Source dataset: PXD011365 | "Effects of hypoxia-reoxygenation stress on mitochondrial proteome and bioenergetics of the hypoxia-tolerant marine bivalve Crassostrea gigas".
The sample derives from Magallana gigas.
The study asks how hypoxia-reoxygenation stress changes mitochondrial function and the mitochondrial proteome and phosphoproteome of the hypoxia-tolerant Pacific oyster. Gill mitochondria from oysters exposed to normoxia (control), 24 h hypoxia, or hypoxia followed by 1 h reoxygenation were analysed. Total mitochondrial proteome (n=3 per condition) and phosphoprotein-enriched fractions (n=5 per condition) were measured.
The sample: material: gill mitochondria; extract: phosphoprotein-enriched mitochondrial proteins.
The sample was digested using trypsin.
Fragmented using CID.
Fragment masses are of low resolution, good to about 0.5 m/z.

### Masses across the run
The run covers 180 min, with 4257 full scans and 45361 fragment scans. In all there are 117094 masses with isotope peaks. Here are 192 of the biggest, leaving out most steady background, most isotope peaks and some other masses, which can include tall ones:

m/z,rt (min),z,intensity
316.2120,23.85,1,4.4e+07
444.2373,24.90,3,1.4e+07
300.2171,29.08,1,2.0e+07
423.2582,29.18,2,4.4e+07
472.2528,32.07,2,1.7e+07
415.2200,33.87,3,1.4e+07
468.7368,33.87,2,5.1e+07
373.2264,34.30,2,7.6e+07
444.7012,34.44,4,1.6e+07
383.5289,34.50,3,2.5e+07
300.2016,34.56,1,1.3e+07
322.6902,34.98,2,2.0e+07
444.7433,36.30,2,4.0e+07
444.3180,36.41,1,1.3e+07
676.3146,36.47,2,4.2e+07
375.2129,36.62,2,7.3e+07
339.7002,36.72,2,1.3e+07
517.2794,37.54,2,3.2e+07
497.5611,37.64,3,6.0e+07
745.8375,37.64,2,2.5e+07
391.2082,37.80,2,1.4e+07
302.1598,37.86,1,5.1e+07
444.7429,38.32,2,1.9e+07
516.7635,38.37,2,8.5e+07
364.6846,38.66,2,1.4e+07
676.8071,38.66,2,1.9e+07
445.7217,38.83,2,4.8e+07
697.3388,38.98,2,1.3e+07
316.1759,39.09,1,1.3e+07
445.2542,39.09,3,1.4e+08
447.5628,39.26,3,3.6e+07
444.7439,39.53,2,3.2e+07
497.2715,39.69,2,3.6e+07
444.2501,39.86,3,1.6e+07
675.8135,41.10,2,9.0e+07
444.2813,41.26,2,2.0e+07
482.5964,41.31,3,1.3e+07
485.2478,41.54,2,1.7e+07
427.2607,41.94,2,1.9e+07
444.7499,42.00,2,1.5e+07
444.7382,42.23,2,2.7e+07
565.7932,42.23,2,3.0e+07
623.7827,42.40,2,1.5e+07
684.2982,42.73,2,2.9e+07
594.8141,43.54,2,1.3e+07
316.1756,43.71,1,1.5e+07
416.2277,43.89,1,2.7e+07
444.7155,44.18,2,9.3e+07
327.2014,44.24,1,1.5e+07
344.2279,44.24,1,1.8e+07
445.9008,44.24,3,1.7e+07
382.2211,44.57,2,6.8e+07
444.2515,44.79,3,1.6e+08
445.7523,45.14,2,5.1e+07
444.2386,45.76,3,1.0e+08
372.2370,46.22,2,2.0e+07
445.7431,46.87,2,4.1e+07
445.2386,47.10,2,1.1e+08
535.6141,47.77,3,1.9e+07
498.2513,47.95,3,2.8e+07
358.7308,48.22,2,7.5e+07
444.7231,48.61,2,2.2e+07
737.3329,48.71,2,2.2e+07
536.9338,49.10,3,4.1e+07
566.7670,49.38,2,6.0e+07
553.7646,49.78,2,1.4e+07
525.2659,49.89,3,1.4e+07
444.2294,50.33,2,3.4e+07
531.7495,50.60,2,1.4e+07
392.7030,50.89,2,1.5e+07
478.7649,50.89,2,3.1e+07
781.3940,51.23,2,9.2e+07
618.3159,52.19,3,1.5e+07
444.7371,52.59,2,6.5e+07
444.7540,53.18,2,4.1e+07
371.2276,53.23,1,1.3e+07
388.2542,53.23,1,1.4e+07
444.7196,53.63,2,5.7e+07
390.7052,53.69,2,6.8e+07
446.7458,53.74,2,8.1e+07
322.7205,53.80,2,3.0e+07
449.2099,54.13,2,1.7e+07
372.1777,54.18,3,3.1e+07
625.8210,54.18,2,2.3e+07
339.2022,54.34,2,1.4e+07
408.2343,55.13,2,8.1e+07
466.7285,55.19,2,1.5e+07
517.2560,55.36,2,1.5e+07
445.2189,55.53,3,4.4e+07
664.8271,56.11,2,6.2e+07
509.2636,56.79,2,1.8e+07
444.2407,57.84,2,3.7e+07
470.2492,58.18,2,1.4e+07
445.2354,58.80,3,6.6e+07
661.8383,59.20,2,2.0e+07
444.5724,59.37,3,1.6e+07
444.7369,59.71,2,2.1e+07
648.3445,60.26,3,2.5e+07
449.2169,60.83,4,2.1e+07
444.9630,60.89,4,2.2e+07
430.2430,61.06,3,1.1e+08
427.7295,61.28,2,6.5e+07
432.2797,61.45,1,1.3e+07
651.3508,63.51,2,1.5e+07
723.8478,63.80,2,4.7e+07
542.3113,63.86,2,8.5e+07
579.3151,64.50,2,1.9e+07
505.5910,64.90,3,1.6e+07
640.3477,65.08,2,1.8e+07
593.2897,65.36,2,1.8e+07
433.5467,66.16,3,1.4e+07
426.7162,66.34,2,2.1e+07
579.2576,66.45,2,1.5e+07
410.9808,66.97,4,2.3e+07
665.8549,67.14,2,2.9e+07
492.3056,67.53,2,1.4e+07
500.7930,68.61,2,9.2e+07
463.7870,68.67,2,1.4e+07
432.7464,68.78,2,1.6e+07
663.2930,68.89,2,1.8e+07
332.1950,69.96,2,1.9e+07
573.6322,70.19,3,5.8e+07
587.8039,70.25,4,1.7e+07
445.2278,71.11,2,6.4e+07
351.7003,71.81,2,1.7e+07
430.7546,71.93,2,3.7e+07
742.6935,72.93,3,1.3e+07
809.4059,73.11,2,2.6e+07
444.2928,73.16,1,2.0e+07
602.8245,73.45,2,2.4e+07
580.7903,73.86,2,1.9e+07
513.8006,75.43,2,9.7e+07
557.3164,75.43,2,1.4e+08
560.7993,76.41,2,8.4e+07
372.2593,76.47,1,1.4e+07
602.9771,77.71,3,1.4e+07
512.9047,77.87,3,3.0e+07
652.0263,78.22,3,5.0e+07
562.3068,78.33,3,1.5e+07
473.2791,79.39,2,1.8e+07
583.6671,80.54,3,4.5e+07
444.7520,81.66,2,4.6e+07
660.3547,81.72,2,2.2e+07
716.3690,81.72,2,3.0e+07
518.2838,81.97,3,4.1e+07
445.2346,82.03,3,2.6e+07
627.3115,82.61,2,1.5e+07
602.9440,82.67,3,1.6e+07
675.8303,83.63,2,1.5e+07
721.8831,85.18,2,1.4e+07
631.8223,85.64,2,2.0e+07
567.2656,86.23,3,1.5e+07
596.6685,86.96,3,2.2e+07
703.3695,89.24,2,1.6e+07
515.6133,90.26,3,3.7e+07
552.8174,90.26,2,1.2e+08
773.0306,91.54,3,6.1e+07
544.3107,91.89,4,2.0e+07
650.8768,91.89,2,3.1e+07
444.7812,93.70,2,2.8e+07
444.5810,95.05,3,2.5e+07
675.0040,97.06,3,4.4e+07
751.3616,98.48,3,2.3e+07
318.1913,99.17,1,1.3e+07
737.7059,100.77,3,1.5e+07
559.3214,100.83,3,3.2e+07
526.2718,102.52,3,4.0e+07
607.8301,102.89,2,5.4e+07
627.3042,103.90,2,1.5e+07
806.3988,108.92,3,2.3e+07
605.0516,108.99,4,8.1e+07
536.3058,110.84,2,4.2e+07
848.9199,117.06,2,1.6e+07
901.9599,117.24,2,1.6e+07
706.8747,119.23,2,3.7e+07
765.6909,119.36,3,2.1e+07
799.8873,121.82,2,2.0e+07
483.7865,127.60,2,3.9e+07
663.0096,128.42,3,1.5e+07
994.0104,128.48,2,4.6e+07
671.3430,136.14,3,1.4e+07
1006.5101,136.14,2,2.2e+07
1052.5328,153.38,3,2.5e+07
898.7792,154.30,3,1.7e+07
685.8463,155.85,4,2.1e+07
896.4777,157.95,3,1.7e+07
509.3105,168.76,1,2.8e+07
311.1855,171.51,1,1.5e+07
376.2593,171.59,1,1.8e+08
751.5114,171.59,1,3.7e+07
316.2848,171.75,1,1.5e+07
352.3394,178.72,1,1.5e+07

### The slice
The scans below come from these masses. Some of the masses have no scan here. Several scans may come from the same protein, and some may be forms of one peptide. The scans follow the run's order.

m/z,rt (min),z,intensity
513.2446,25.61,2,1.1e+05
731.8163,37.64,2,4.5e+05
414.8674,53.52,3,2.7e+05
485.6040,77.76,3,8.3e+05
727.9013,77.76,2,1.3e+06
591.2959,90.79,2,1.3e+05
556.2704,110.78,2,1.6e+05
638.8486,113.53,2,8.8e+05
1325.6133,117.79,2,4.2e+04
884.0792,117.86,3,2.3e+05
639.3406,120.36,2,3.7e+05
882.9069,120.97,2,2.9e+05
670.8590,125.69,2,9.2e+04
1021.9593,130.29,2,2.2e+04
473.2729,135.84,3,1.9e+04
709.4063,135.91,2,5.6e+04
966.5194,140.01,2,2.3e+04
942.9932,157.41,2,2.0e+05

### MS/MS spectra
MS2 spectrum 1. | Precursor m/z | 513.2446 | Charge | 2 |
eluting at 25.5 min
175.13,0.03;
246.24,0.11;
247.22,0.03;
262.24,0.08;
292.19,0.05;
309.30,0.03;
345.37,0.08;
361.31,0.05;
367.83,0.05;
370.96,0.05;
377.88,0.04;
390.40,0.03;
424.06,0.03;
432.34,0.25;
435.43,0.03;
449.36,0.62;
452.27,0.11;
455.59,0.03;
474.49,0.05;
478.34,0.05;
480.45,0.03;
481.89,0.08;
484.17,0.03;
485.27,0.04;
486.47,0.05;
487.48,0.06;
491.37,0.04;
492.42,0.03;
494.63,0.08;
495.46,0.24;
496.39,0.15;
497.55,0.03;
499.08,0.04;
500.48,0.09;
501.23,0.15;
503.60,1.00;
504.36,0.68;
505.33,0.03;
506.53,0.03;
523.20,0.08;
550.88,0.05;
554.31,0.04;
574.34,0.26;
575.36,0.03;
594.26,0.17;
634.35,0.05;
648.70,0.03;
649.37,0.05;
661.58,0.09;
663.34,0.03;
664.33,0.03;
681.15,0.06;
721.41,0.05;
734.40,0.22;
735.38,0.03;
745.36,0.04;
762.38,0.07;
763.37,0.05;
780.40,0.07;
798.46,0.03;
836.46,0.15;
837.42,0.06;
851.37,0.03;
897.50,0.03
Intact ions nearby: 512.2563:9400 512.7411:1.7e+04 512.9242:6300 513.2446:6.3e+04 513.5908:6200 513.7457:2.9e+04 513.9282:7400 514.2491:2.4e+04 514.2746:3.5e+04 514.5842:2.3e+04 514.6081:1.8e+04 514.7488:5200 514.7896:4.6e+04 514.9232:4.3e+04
Peaks accounted for:
175.13 y1
246.24 y2
292.19 b3
345.37 y3
432.34 y4
449.36 y8++
452.27 b4
523.20 b5
574.34 y6
575.36 y6 13C
594.26 b6
663.34 b7-H2O
734.40 y7
735.38 y7 13C
762.38 b8-H2O
780.40 b8
851.37 b9
897.50 y8
Potential peptides: {"GAYC[+57.0215]AASVAR": "very high"}
Protein: Protein farnesyltransferase subunit beta (CGI_10005852, K1QG68, Magallana gigas)

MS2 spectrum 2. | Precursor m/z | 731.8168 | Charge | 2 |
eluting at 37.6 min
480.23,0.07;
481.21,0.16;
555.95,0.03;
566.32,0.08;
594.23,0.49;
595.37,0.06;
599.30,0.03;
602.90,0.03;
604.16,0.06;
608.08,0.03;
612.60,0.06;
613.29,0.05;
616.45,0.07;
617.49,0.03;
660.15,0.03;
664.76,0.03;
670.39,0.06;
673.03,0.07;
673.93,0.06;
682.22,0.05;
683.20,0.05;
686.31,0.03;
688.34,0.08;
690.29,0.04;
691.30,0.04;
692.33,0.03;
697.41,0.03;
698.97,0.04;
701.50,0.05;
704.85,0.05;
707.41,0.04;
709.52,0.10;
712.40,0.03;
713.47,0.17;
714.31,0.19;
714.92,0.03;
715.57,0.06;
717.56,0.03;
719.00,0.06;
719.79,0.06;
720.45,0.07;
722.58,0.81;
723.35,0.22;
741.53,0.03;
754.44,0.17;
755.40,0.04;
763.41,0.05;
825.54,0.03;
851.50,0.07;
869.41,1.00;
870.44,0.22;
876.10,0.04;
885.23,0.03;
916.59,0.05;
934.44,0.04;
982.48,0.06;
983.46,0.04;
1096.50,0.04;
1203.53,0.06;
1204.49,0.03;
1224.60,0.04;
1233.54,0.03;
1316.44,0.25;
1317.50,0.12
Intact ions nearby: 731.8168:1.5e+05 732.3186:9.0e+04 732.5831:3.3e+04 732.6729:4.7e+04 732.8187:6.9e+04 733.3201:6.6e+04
Peaks accounted for:
480.23 y4
594.23 y5 or b4
869.41 y7
870.44 y7 13C
1096.50 b8
1316.44 b10
1317.50 b10 13C
Potential peptides: {"C[+57.0215]C[+57.0215]LC[+57.0215]FQNIYGK": "moderate", "C[+57.0215]C[+57.0215]C[+57.0215]LFQNIYGK": "very low"}
The peaks leave doubt about the order of one residue pair.
Protein: G-protein coupled receptors family 1 profile domain-containing protein (A0A8W8K583, Magallana gigas), if the peptide is right

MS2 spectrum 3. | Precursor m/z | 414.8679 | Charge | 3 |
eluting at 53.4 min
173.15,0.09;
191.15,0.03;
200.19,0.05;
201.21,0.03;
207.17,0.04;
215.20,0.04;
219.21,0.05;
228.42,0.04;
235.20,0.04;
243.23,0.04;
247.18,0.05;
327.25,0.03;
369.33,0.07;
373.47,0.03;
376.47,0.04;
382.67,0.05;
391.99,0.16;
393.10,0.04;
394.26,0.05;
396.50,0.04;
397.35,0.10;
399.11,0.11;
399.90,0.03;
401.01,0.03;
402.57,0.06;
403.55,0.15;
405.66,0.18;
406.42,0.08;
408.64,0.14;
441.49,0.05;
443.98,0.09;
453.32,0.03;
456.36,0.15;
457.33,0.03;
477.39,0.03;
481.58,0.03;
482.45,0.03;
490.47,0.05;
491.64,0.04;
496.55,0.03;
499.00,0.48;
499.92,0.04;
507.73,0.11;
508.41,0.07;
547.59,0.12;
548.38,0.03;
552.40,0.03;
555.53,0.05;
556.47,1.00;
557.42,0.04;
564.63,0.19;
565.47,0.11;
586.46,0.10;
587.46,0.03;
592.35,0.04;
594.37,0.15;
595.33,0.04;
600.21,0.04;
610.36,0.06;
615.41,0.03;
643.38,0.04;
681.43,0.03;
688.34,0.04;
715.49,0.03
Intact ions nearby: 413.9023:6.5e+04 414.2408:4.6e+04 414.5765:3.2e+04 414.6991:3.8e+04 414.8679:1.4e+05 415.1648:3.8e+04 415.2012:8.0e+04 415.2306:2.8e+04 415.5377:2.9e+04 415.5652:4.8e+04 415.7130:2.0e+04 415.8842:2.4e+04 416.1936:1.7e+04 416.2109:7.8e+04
Peaks accounted for:
247.18 b2
369.33 y3
391.99 y7++
456.36 y4
457.33 y4 13C
499.00 y9++
556.47 y10++
688.34 b6
Potential peptides: {"MDDVLNVSGHR": "very high"}
Protein: Acetyl-coenzyme A synthetase (A0A8W8HUC6, Magallana gigas)

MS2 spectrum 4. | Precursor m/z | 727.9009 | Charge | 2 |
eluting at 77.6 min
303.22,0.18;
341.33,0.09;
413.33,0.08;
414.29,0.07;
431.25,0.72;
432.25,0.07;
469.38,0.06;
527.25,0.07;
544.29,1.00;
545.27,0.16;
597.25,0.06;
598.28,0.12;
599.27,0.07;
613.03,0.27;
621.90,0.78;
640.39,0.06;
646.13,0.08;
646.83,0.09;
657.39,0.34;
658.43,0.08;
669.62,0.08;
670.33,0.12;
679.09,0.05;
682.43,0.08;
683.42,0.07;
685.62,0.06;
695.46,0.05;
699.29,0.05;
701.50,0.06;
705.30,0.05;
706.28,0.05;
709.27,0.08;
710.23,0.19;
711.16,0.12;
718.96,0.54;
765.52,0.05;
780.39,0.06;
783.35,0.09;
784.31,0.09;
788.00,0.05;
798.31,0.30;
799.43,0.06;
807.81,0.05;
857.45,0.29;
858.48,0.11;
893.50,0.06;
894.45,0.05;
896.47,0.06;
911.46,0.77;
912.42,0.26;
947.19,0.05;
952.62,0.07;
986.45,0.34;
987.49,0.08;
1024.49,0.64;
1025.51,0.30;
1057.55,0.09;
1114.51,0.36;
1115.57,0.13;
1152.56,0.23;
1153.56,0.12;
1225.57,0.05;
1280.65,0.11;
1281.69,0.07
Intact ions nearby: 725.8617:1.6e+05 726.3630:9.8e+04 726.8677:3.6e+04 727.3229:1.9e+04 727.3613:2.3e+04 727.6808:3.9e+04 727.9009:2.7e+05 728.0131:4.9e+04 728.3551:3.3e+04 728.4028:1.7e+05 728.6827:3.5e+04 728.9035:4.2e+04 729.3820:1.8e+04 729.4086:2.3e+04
Peaks accounted for:
303.22 y2
341.33 b3
431.25 y3
432.25 y3 13C
469.38 b5
527.25 y4-NH3
544.29 y4
545.27 y4 13C
598.28 b6
613.03 y11-H2O++
621.90 y11++
640.39 y5-NH3
657.39 y5
658.43 y5 13C
699.29 a7
709.27 b7-H2O
710.23 b7-NH3
711.16 b7-NH3 13C
718.96 prec-H2O++
780.39 b8-H2O
798.31 b8
799.43 b8 13C
857.45 y7
858.48 y7 13C
893.50 b9-H2O
911.46 b9
912.42 b9 13C
986.45 y8
987.49 y8 13C
1024.49 b10
1025.51 b10 13C
1057.55 y9
1114.51 y10
1115.57 y10 13C
1152.56 b11
1153.56 b11 13C
1225.57 y11-NH3
1280.65 b12
1281.69 b12 13C
Potential peptides: {"VLQGAEEAILQQR": "very high"}
Protein: Synaptojanin-2-binding protein (A0A8W8HTQ7, Magallana gigas)

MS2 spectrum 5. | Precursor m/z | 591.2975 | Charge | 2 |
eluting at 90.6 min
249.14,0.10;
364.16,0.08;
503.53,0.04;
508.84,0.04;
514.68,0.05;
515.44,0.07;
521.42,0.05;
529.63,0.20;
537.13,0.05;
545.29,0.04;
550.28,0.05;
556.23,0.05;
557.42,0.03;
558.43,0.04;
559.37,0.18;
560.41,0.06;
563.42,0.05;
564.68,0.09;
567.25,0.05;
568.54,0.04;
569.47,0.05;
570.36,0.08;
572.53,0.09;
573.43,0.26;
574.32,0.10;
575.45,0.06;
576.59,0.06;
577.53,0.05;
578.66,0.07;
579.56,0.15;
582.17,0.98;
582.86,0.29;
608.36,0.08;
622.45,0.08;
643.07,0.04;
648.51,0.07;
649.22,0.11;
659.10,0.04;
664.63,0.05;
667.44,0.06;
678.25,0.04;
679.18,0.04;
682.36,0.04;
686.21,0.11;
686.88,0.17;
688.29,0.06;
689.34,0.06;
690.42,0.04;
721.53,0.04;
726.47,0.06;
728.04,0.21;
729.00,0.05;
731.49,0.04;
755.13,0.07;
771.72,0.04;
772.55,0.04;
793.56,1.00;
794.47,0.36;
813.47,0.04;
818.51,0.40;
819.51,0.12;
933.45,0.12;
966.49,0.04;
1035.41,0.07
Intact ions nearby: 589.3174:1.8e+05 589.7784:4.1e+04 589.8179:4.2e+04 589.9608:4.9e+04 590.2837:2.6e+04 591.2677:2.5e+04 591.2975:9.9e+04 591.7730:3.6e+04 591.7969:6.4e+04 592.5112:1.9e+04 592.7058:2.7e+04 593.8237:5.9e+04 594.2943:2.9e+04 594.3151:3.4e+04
Peaks accounted for:
249.14 b2
364.16 b3
521.42 y4
556.23 b5-H2O
574.32 b5
582.17 prec-H2O++
608.36 y5
721.53 y6
818.51 y7
819.51 y7 13C
933.45 y8
1035.41 b9
Potential peptides: {"M[+15.9949]TDPISNFIK": "very high"}
Protein: Uncharacterized protein (A0A8W8NBI4, Magallana gigas)

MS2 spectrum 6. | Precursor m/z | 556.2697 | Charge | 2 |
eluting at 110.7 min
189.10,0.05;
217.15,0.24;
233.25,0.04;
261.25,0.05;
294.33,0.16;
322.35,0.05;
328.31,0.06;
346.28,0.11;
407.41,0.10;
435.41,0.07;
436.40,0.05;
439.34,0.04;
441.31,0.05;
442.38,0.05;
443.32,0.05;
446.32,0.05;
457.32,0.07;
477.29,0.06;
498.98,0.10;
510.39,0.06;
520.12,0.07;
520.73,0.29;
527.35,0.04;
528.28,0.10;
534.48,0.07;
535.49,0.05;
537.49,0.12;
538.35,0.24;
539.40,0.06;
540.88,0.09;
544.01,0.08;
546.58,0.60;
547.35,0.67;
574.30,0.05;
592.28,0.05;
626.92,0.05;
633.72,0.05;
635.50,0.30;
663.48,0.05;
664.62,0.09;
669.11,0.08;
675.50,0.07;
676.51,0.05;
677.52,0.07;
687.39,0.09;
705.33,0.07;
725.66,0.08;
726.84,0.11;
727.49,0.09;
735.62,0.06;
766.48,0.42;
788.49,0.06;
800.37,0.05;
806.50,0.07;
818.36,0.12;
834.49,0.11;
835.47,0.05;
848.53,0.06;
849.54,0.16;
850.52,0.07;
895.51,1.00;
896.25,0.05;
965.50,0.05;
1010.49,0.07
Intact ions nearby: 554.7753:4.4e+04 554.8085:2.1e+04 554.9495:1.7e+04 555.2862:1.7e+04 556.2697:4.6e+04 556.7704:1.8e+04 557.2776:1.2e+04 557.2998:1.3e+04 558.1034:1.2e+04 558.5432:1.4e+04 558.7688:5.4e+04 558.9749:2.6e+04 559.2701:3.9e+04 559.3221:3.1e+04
Peaks accounted for:
189.10 a2
217.15 b2
294.33 y2
328.31 b3-H2O
346.28 b3
407.41 y3
477.29 b4
547.35 prec-H2O++
574.30 b5-H2O
592.28 b5
635.50 y5
687.39 b6-H2O
705.33 b6
766.48 y6
800.37 b7-H2O
818.36 b7
895.51 y7
965.50 b8
Potential peptides: {"TDEMDLIFK": "very high"}
Protein: TROVE domain-containing protein (A0A8W8KW10, Magallana gigas)

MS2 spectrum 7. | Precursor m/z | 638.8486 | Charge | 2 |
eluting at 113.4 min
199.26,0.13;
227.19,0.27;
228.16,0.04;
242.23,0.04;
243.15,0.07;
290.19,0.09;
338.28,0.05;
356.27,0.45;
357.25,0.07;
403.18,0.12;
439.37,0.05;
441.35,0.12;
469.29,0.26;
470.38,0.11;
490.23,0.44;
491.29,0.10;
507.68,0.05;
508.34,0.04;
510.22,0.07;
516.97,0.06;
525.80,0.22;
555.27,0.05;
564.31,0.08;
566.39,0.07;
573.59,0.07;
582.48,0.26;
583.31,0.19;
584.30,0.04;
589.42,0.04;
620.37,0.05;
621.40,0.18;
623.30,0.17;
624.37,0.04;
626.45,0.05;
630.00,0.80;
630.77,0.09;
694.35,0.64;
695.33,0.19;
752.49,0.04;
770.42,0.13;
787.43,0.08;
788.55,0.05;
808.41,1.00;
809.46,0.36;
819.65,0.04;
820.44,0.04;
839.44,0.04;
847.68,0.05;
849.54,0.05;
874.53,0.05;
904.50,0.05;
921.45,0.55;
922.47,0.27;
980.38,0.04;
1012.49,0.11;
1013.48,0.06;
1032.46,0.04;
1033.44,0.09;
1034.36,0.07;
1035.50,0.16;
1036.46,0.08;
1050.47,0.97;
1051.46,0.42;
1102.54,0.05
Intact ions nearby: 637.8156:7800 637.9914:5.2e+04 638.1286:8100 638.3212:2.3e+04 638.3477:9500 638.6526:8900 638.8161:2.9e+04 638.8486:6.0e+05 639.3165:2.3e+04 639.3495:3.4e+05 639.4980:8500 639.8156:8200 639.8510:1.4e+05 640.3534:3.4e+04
Peaks accounted for:
199.26 a2
227.19 b2
290.19 y2
338.28 b3-H2O
356.27 b3
357.25 b3 13C
403.18 y3
441.35 a4
469.29 b4
470.38 b4 13C
490.23 y4
491.29 y4 13C
525.80 y9++
566.39 b5-NH3
582.48 y10++
620.37 y5-NH3
623.30 b6-NH3
624.37 b6-NH3 13C
630.00 prec-H2O++
694.35 y6
695.33 y6 13C
770.42 b7-NH3
787.43 b7
788.55 b7 13C
808.41 y7
809.46 y7 13C
874.53 b8
904.50 y8-NH3
921.45 y8
922.47 y8 13C
1032.46 y9-H2O
1033.44 y9-NH3
1034.36 y9-NH3 13C
1050.47 y9
1051.46 y9 13C
1102.54 b10
Potential peptides: {"ILEINGFSLDR": "very high"}
Protein: Synaptojanin-2-binding protein (A0A8W8HTQ7, Magallana gigas)

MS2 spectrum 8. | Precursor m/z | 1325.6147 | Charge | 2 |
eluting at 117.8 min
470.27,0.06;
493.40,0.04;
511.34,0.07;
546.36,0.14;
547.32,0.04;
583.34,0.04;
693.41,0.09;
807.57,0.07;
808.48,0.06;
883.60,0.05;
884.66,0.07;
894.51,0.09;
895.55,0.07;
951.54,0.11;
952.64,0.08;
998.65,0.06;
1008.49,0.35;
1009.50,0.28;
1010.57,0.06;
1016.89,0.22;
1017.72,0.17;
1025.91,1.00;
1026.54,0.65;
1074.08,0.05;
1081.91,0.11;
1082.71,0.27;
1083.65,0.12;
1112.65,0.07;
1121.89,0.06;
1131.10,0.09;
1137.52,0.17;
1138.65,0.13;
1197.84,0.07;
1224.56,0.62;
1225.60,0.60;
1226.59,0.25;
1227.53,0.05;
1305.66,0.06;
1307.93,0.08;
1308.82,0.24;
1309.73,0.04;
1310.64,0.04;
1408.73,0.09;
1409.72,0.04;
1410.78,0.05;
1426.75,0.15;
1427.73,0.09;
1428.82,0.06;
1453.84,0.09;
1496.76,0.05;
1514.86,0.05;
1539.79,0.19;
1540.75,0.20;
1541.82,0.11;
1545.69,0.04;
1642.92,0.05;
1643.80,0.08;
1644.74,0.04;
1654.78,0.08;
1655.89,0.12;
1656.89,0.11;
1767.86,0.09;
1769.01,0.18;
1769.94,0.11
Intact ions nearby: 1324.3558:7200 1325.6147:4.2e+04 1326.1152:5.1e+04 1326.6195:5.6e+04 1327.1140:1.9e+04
Peaks accounted for:
470.27 b5-H2O
546.36 y5
547.32 y5 13C
583.34 b6-H2O
693.41 y6
807.57 y7
883.60 b9
884.66 y17++
894.51 y8
951.54 y9
952.64 y9 13C
1008.49 y10
1009.50 y10 13C
1025.91 y20++
1137.52 y11
1138.65 y11 13C
1224.56 y12
1225.60 y12 13C
1305.66 y13-H2O
1310.64 b13-NH3
1408.73 b14-H2O
1426.75 b14
1427.73 b14 13C
1496.76 b15-NH3
1539.79 y15
1540.75 y15 13C
1642.92 b16
1654.78 y16
1767.86 y17
Potential peptides: {"SAVDDLPGQLDSEVSEGGSNFSVGQR": "very high"}
Protein: Cystic fibrosis transmembrane conductance regulator (A0A8W8IQ92, Magallana gigas)

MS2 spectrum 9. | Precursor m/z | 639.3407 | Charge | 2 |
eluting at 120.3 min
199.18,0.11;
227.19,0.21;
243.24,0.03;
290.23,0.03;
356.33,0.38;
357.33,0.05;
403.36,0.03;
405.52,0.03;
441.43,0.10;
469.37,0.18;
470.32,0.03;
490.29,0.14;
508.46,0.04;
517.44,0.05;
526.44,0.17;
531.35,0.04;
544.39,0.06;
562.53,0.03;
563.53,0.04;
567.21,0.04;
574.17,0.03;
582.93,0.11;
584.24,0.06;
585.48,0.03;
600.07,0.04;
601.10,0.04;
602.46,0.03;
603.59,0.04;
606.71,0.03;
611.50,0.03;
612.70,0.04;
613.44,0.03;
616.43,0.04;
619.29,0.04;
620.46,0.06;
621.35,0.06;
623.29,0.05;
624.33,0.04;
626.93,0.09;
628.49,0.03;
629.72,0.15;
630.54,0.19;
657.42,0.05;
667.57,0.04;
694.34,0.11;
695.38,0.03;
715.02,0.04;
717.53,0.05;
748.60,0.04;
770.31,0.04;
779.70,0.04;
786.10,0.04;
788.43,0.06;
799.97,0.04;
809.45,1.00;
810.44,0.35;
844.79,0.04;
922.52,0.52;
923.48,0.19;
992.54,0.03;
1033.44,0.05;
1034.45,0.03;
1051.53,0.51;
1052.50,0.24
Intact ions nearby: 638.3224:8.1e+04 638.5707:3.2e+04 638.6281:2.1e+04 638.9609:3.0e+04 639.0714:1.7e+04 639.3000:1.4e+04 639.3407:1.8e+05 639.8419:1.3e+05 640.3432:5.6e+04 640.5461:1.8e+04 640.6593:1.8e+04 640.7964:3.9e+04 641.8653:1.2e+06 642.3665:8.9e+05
Against scan 7, the neutral mass is about 0.98 Da heavier. Recurring here: scan 7's b2, b3, b4, y2, y3, y4, y6 and y10++.
Peaks accounted for:
199.18 a2
227.19 b2
290.23 y2
356.33 b3
357.33 b3 13C
403.36 y3
441.43 a4
469.37 b4
470.32 b4 13C
490.29 y4
526.44 y9++
582.93 y10++
619.29 y5-H2O
623.29 b6-H2O
630.54 prec-H2O++
694.34 y6
695.38 y6 13C
788.43 b7
809.45 y7
810.44 y7 13C
922.52 y8
923.48 y8 13C
1033.44 y9-H2O
1051.53 y9
1052.50 y9 13C
Potential peptides: {"ILEIN[+0.9840]GFSLDR": "very high"}
Protein: Synaptojanin-2-binding protein (A0A8W8HTQ7, Magallana gigas)

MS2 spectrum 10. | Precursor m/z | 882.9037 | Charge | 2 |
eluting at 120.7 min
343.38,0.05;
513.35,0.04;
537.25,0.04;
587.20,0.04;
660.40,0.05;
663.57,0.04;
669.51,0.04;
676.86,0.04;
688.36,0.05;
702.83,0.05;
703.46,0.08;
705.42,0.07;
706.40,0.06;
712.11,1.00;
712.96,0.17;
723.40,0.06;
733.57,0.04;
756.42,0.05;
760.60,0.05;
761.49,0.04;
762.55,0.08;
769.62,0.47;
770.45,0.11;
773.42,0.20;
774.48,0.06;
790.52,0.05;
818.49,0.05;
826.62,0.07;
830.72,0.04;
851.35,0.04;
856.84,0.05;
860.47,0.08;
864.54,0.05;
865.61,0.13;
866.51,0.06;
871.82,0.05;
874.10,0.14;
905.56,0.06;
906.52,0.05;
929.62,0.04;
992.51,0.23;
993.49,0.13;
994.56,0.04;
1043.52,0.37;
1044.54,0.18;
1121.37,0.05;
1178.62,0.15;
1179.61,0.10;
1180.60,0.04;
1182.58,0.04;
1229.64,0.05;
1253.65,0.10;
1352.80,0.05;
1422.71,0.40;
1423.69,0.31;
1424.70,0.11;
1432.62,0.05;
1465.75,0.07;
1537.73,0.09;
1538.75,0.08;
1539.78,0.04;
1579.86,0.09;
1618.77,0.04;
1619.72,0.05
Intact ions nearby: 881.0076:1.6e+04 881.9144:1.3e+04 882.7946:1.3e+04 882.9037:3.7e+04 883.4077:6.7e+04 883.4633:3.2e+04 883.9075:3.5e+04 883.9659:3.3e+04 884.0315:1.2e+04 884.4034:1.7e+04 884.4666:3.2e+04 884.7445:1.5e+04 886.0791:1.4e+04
Peaks accounted for:
587.20 b5
663.57 y11++
703.46 y5
712.11 y12++
756.42 b7-NH3
769.62 y13++
773.42 b7
774.48 b7 13C
818.49 y6
860.47 b8
874.10 prec-H2O++
905.56 y7
992.51 y8
993.49 y8 13C
1178.62 y10
1179.61 y10 13C
1422.71 y12
1423.69 y12 13C
1432.62 b13
1537.73 y13
1538.75 y13 13C
1618.77 b14
1619.72 b14 13C
Potential peptides: {"NLDPFGESSDEQLWK": "very high"}
Protein: Cystic fibrosis transmembrane conductance regulator (A0A8W8IQ92, Magallana gigas)

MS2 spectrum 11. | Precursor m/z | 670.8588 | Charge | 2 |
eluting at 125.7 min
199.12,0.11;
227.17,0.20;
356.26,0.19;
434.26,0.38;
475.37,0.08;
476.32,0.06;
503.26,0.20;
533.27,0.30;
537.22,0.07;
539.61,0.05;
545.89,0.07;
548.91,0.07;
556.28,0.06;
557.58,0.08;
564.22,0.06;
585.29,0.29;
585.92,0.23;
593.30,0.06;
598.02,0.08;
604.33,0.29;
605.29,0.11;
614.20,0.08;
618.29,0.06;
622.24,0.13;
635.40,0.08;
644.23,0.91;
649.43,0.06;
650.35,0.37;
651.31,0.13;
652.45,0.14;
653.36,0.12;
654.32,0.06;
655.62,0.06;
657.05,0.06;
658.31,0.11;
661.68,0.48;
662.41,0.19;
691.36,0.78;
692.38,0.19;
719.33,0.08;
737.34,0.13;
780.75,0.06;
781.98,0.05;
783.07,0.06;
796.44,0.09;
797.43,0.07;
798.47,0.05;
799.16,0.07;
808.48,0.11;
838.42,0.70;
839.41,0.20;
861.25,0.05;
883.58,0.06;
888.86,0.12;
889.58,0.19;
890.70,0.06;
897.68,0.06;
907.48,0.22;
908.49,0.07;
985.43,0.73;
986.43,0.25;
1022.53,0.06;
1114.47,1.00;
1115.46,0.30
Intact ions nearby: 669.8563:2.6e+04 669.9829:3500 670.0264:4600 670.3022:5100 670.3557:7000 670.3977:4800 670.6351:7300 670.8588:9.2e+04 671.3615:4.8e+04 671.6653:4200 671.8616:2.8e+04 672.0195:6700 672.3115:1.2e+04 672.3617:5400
Peaks accounted for:
199.12 a2
227.17 b2
356.26 b3
434.26 y4
475.37 a4
503.26 b4
533.27 y5
604.33 y6
605.29 y6 13C
650.35 b5
651.31 b5 13C
661.68 prec-H2O++
691.36 y7
692.38 y7 13C
719.33 b6-H2O
737.34 b6
808.48 b7
838.42 y8
839.41 y8 13C
907.48 b8
908.49 b8 13C
985.43 y9
986.43 y9 13C
1022.53 b9
1114.47 y10
1115.46 y10 13C
Potential peptides: {"LLEFFSAVDTAK": "very high"}
Protein: TROVE domain-containing protein (A0A8W8KW10, Magallana gigas)

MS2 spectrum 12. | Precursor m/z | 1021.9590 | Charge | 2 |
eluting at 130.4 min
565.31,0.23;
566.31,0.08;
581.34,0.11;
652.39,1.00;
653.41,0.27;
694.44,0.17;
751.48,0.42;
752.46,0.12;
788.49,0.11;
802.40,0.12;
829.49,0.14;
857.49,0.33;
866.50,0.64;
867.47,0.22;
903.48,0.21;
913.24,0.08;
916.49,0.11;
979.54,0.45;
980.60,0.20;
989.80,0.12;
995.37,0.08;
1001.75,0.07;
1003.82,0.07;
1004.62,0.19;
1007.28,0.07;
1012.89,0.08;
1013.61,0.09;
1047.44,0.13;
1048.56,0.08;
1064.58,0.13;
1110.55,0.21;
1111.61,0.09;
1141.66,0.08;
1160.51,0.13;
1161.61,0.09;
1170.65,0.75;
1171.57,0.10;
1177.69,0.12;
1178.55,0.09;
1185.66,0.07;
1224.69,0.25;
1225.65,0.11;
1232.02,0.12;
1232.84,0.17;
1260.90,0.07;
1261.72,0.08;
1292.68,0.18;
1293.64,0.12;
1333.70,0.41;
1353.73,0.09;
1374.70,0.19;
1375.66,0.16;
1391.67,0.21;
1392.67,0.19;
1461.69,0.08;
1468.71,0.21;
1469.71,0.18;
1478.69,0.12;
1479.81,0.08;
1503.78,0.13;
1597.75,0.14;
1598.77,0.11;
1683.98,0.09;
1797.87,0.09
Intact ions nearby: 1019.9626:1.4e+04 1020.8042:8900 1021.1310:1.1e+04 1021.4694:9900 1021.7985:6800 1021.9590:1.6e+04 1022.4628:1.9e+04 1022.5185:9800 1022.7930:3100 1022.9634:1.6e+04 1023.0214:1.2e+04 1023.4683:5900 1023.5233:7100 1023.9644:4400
Peaks accounted for:
565.31 y5
566.31 y5 13C
652.39 y6
653.41 y6 13C
751.48 y7
752.46 y7 13C
802.40 b7-NH3
866.50 y8
867.47 y8 13C
913.24 y16++
916.49 b8-NH3
979.54 y9
980.60 y9 13C
1012.89 prec-H2O++
1047.44 b9-NH3
1048.56 b9-NH3 13C
1064.58 b9
1110.55 y10
1111.61 y10 13C
1160.51 b10-NH3
1161.61 b10-NH3 13C
1177.69 b10
1178.55 b10 13C
1224.69 y11
1225.65 y11 13C
1292.68 b11
1293.64 b11 13C
1353.73 y12
1374.70 b12-NH3
1375.66 b12-NH3 13C
1391.67 b12
1392.67 b12 13C
1461.69 b13-NH3
1468.71 y13
1469.71 y13 13C
1478.69 b13
1479.81 b13 13C
1597.75 y14
1598.77 y14 13C
1797.87 b16
Potential peptides: {"FANLEDENMLDVSGFDAR": "very high"}
Protein: TROVE domain-containing protein (A0A8W8KW10, Magallana gigas)

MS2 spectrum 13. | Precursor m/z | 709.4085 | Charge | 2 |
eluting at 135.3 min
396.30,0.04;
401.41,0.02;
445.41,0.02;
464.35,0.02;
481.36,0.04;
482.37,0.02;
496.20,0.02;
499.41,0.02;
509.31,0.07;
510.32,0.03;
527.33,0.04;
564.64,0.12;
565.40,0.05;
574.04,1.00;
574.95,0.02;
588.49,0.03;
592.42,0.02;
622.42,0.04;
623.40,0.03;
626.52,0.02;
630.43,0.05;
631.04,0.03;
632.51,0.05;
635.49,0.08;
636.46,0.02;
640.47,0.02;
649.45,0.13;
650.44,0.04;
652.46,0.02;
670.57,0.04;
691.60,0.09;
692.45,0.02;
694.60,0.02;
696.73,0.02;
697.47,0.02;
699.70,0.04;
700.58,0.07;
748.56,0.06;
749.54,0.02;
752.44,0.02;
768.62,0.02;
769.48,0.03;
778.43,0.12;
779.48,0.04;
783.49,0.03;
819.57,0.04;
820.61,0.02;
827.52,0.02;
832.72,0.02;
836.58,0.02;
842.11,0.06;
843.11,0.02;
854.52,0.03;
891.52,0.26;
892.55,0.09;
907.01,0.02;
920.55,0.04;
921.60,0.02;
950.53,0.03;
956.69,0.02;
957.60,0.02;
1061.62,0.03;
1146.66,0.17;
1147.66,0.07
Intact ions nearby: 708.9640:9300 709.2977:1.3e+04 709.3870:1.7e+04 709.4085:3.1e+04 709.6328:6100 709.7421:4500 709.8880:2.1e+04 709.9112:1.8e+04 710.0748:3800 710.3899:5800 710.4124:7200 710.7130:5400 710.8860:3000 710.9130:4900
Peaks accounted for:
564.64 y4
574.04 y10++
635.49 y5
636.46 y5 13C
652.46 b7-H2O
670.57 b7
748.56 y6
749.54 y6 13C
783.49 b8
819.57 y7
820.61 y7 13C
854.52 b9
920.55 y8
921.60 y8 13C
1146.66 y10
1147.66 y10 13C
Potential peptides: {"TGLPETAIAYILR": "very high"}
Protein: Protein kinase domain-containing protein (A0A8W8N5D6, Magallana gigas)

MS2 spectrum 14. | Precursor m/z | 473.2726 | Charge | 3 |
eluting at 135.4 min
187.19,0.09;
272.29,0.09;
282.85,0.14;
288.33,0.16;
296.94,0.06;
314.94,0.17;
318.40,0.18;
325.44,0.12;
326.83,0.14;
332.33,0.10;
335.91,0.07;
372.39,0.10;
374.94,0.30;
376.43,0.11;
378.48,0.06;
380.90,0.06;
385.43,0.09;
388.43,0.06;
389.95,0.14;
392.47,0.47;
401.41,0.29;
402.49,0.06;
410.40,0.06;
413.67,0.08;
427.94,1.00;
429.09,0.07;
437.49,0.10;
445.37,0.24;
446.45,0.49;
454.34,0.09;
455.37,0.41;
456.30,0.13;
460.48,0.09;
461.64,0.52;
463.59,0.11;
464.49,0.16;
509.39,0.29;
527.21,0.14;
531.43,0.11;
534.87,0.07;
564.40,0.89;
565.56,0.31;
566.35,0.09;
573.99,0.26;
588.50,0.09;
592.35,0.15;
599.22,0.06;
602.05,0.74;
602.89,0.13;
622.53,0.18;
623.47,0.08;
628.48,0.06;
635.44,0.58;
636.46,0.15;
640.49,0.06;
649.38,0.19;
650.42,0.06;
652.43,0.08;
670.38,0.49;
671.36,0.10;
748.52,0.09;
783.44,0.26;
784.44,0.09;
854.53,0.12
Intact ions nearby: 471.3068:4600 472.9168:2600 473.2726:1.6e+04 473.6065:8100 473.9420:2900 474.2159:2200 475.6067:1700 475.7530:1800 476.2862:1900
The same neutral mass as scan 13, in a different charge state and at about the same time. The peaks in common include that scan's b7, b8, b9, y4, y5, y6 and y10++.
Peaks accounted for:
272.29 b3
282.85 y4++
288.33 y2
318.40 y5++
326.83 b7-H2O++
335.91 b7++
374.94 y6++
392.47 b8++
401.41 y3
402.49 y3 13C
410.40 y7++
427.94 b9++
509.39 b10++
564.40 y4
565.56 y4 13C
573.99 y10++
599.22 b6
622.53 b12++
635.44 y5
636.46 y5 13C
670.38 b7
671.36 b7 13C
748.52 y6
783.44 b8
784.44 b8 13C
854.53 b9
Potential peptides: {"TGLPETAIAYILR": "very high"}
Protein: Protein kinase domain-containing protein (A0A8W8N5D6, Magallana gigas)

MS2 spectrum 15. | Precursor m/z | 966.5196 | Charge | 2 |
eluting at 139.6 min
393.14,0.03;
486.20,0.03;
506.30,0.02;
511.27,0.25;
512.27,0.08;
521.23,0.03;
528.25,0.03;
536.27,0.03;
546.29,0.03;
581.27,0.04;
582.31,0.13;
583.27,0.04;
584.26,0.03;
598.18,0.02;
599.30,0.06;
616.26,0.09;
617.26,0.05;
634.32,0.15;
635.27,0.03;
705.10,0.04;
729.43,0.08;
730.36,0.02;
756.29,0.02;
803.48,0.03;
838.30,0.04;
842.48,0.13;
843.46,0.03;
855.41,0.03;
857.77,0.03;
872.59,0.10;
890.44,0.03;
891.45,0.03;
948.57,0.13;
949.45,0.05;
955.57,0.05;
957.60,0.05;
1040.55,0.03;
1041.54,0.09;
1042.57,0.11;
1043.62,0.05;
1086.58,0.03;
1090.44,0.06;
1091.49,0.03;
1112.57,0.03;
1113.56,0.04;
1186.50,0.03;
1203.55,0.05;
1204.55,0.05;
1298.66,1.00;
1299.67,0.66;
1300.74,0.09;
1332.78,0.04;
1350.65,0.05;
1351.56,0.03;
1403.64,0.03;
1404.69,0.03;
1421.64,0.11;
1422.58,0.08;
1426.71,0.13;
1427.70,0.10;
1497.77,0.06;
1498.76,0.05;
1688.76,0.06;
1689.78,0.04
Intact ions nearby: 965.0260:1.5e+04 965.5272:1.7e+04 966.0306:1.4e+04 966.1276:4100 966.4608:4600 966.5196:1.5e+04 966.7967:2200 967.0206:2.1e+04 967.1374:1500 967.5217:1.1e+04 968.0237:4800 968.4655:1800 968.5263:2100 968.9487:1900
Peaks accounted for:
506.30 b5
511.27 y5
512.27 y5 13C
582.31 y6
583.27 y6 13C
616.26 b6-H2O
634.32 b6
635.27 b6 13C
729.43 y7
730.36 y7 13C
842.48 y8
843.46 y8 13C
955.57 y9
957.60 prec-H2O++
1086.58 y10
1090.44 b10
1091.49 b10 13C
1186.50 b11-NH3
1203.55 b11
1204.55 b11 13C
1298.66 y12
1299.67 y12 13C
1350.65 b12
1351.56 b12 13C
1403.64 b13-H2O
1421.64 b13
1422.58 b13 13C
1426.71 y13
1427.70 y13 13C
1497.77 y14
1498.76 y14 13C
1688.76 b16
1689.78 b16 13C
Potential peptides: {"ISSFAQPDMILFAPGLPK": "very high"}
Protein: Acetyl-coenzyme A synthetase (A0A8W8HUC6, Magallana gigas)

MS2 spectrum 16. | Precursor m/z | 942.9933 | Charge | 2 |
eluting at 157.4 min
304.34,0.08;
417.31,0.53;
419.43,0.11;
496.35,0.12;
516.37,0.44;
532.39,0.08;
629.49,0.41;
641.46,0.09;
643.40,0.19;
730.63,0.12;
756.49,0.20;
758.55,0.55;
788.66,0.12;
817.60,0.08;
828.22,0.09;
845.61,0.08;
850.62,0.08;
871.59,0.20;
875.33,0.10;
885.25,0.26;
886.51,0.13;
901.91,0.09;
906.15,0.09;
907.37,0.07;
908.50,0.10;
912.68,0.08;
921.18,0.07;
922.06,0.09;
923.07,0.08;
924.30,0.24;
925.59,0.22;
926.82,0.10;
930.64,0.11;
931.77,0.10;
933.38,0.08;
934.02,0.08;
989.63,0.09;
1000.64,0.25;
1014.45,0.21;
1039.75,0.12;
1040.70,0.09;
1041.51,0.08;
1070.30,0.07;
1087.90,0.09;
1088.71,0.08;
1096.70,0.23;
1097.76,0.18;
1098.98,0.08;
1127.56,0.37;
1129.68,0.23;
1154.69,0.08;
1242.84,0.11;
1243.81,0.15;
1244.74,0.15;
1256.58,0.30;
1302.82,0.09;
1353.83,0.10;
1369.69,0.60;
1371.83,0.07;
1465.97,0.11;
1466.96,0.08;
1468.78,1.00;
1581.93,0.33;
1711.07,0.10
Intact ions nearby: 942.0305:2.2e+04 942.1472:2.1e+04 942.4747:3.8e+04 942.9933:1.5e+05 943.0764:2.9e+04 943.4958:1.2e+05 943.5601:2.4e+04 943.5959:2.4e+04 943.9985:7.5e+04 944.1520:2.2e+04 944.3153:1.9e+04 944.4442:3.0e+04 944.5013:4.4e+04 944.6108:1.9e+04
Peaks accounted for:
304.34 y2
417.31 y3
496.35 b5-H2O
516.37 y4
629.49 y5
643.40 b6
756.49 b7
758.55 y6
871.59 y7
886.51 y15++
934.02 prec-H2O++
1000.64 y8
1014.45 b9
1127.56 b10
1129.68 y9
1242.84 y10
1256.58 b11
1353.83 y11-H2O
1369.69 b12
1371.83 y11
1468.78 b13
1581.93 b14
1711.07 b15
Potential peptides: {"[+42.0106]-AEASLELEELEIVLER": "very high"}
Protein: Synaptojanin-2-binding protein (A0A8W8HTQ7, Magallana gigas)

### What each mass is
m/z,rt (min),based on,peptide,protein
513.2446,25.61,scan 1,GAYC[+57.0215]AASVAR,Protein farnesyltransferase subunit beta (K1QG68)
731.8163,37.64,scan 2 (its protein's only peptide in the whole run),C[+57.0215]C[+57.0215]LC[+57.0215]FQNIYGK (uncertain),"G-protein coupled receptors family 1 profile domain-containing protein (A0A8W8K583), if the peptide is right (rests on one peptide)"
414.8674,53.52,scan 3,MDDVLNVSGHR,Acetyl-coenzyme A synthetase (A0A8W8HUC6)
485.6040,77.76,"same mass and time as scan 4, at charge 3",VLQGAEEAILQQR,Synaptojanin-2-binding protein (A0A8W8HTQ7)
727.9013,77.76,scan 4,VLQGAEEAILQQR,Synaptojanin-2-binding protein (A0A8W8HTQ7)
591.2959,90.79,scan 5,M[+15.9949]TDPISNFIK,Uncharacterized protein (A0A8W8NBI4)
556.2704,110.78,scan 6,TDEMDLIFK,TROVE domain-containing protein (A0A8W8KW10)
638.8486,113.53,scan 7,ILEINGFSLDR,Synaptojanin-2-binding protein (A0A8W8HTQ7)
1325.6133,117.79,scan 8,SAVDDLPGQLDSEVSEGGSNFSVGQR,Cystic fibrosis transmembrane conductance regulator (A0A8W8IQ92)
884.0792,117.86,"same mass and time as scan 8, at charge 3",SAVDDLPGQLDSEVSEGGSNFSVGQR,Cystic fibrosis transmembrane conductance regulator (A0A8W8IQ92)
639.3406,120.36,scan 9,ILEIN[+0.9840]GFSLDR,Synaptojanin-2-binding protein (A0A8W8HTQ7)
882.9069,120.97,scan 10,NLDPFGESSDEQLWK,Cystic fibrosis transmembrane conductance regulator (A0A8W8IQ92)
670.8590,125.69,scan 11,LLEFFSAVDTAK,TROVE domain-containing protein (A0A8W8KW10)
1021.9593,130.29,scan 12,FANLEDENMLDVSGFDAR,TROVE domain-containing protein (A0A8W8KW10)
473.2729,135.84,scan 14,TGLPETAIAYILR,Protein kinase domain-containing protein (A0A8W8N5D6)
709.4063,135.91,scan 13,TGLPETAIAYILR,Protein kinase domain-containing protein (A0A8W8N5D6)
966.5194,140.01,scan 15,ISSFAQPDMILFAPGLPK,Acetyl-coenzyme A synthetase (A0A8W8HUC6)
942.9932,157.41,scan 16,[+42.0106]-AEASLELEELEIVLER,Synaptojanin-2-binding protein (A0A8W8HTQ7)

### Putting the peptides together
- Scans 3 and 15: 2 peptides of Acetyl-coenzyme A synthetase (A0A8W8HUC6, Magallana gigas). These scans cover residues 544-554 and 616-633 of its 682 residues.
- Scans 4, 7, 9 and 16: 3 peptides of Synaptojanin-2-binding protein (A0A8W8HTQ7, Magallana gigas). These scans cover residues 2-17, 64-74 and 95-107 of its 165 residues.
- Scans 6, 11 and 12: 3 peptides of TROVE domain-containing protein (A0A8W8KW10, Magallana gigas). These scans cover residues 169-177, 201-212 and 516-533 of its 546 residues.
- Scans 8 and 10: 2 peptides of Cystic fibrosis transmembrane conductance regulator (A0A8W8IQ92, Magallana gigas). These scans cover residues 1146-1160 and 1169-1194 of its 1450 residues.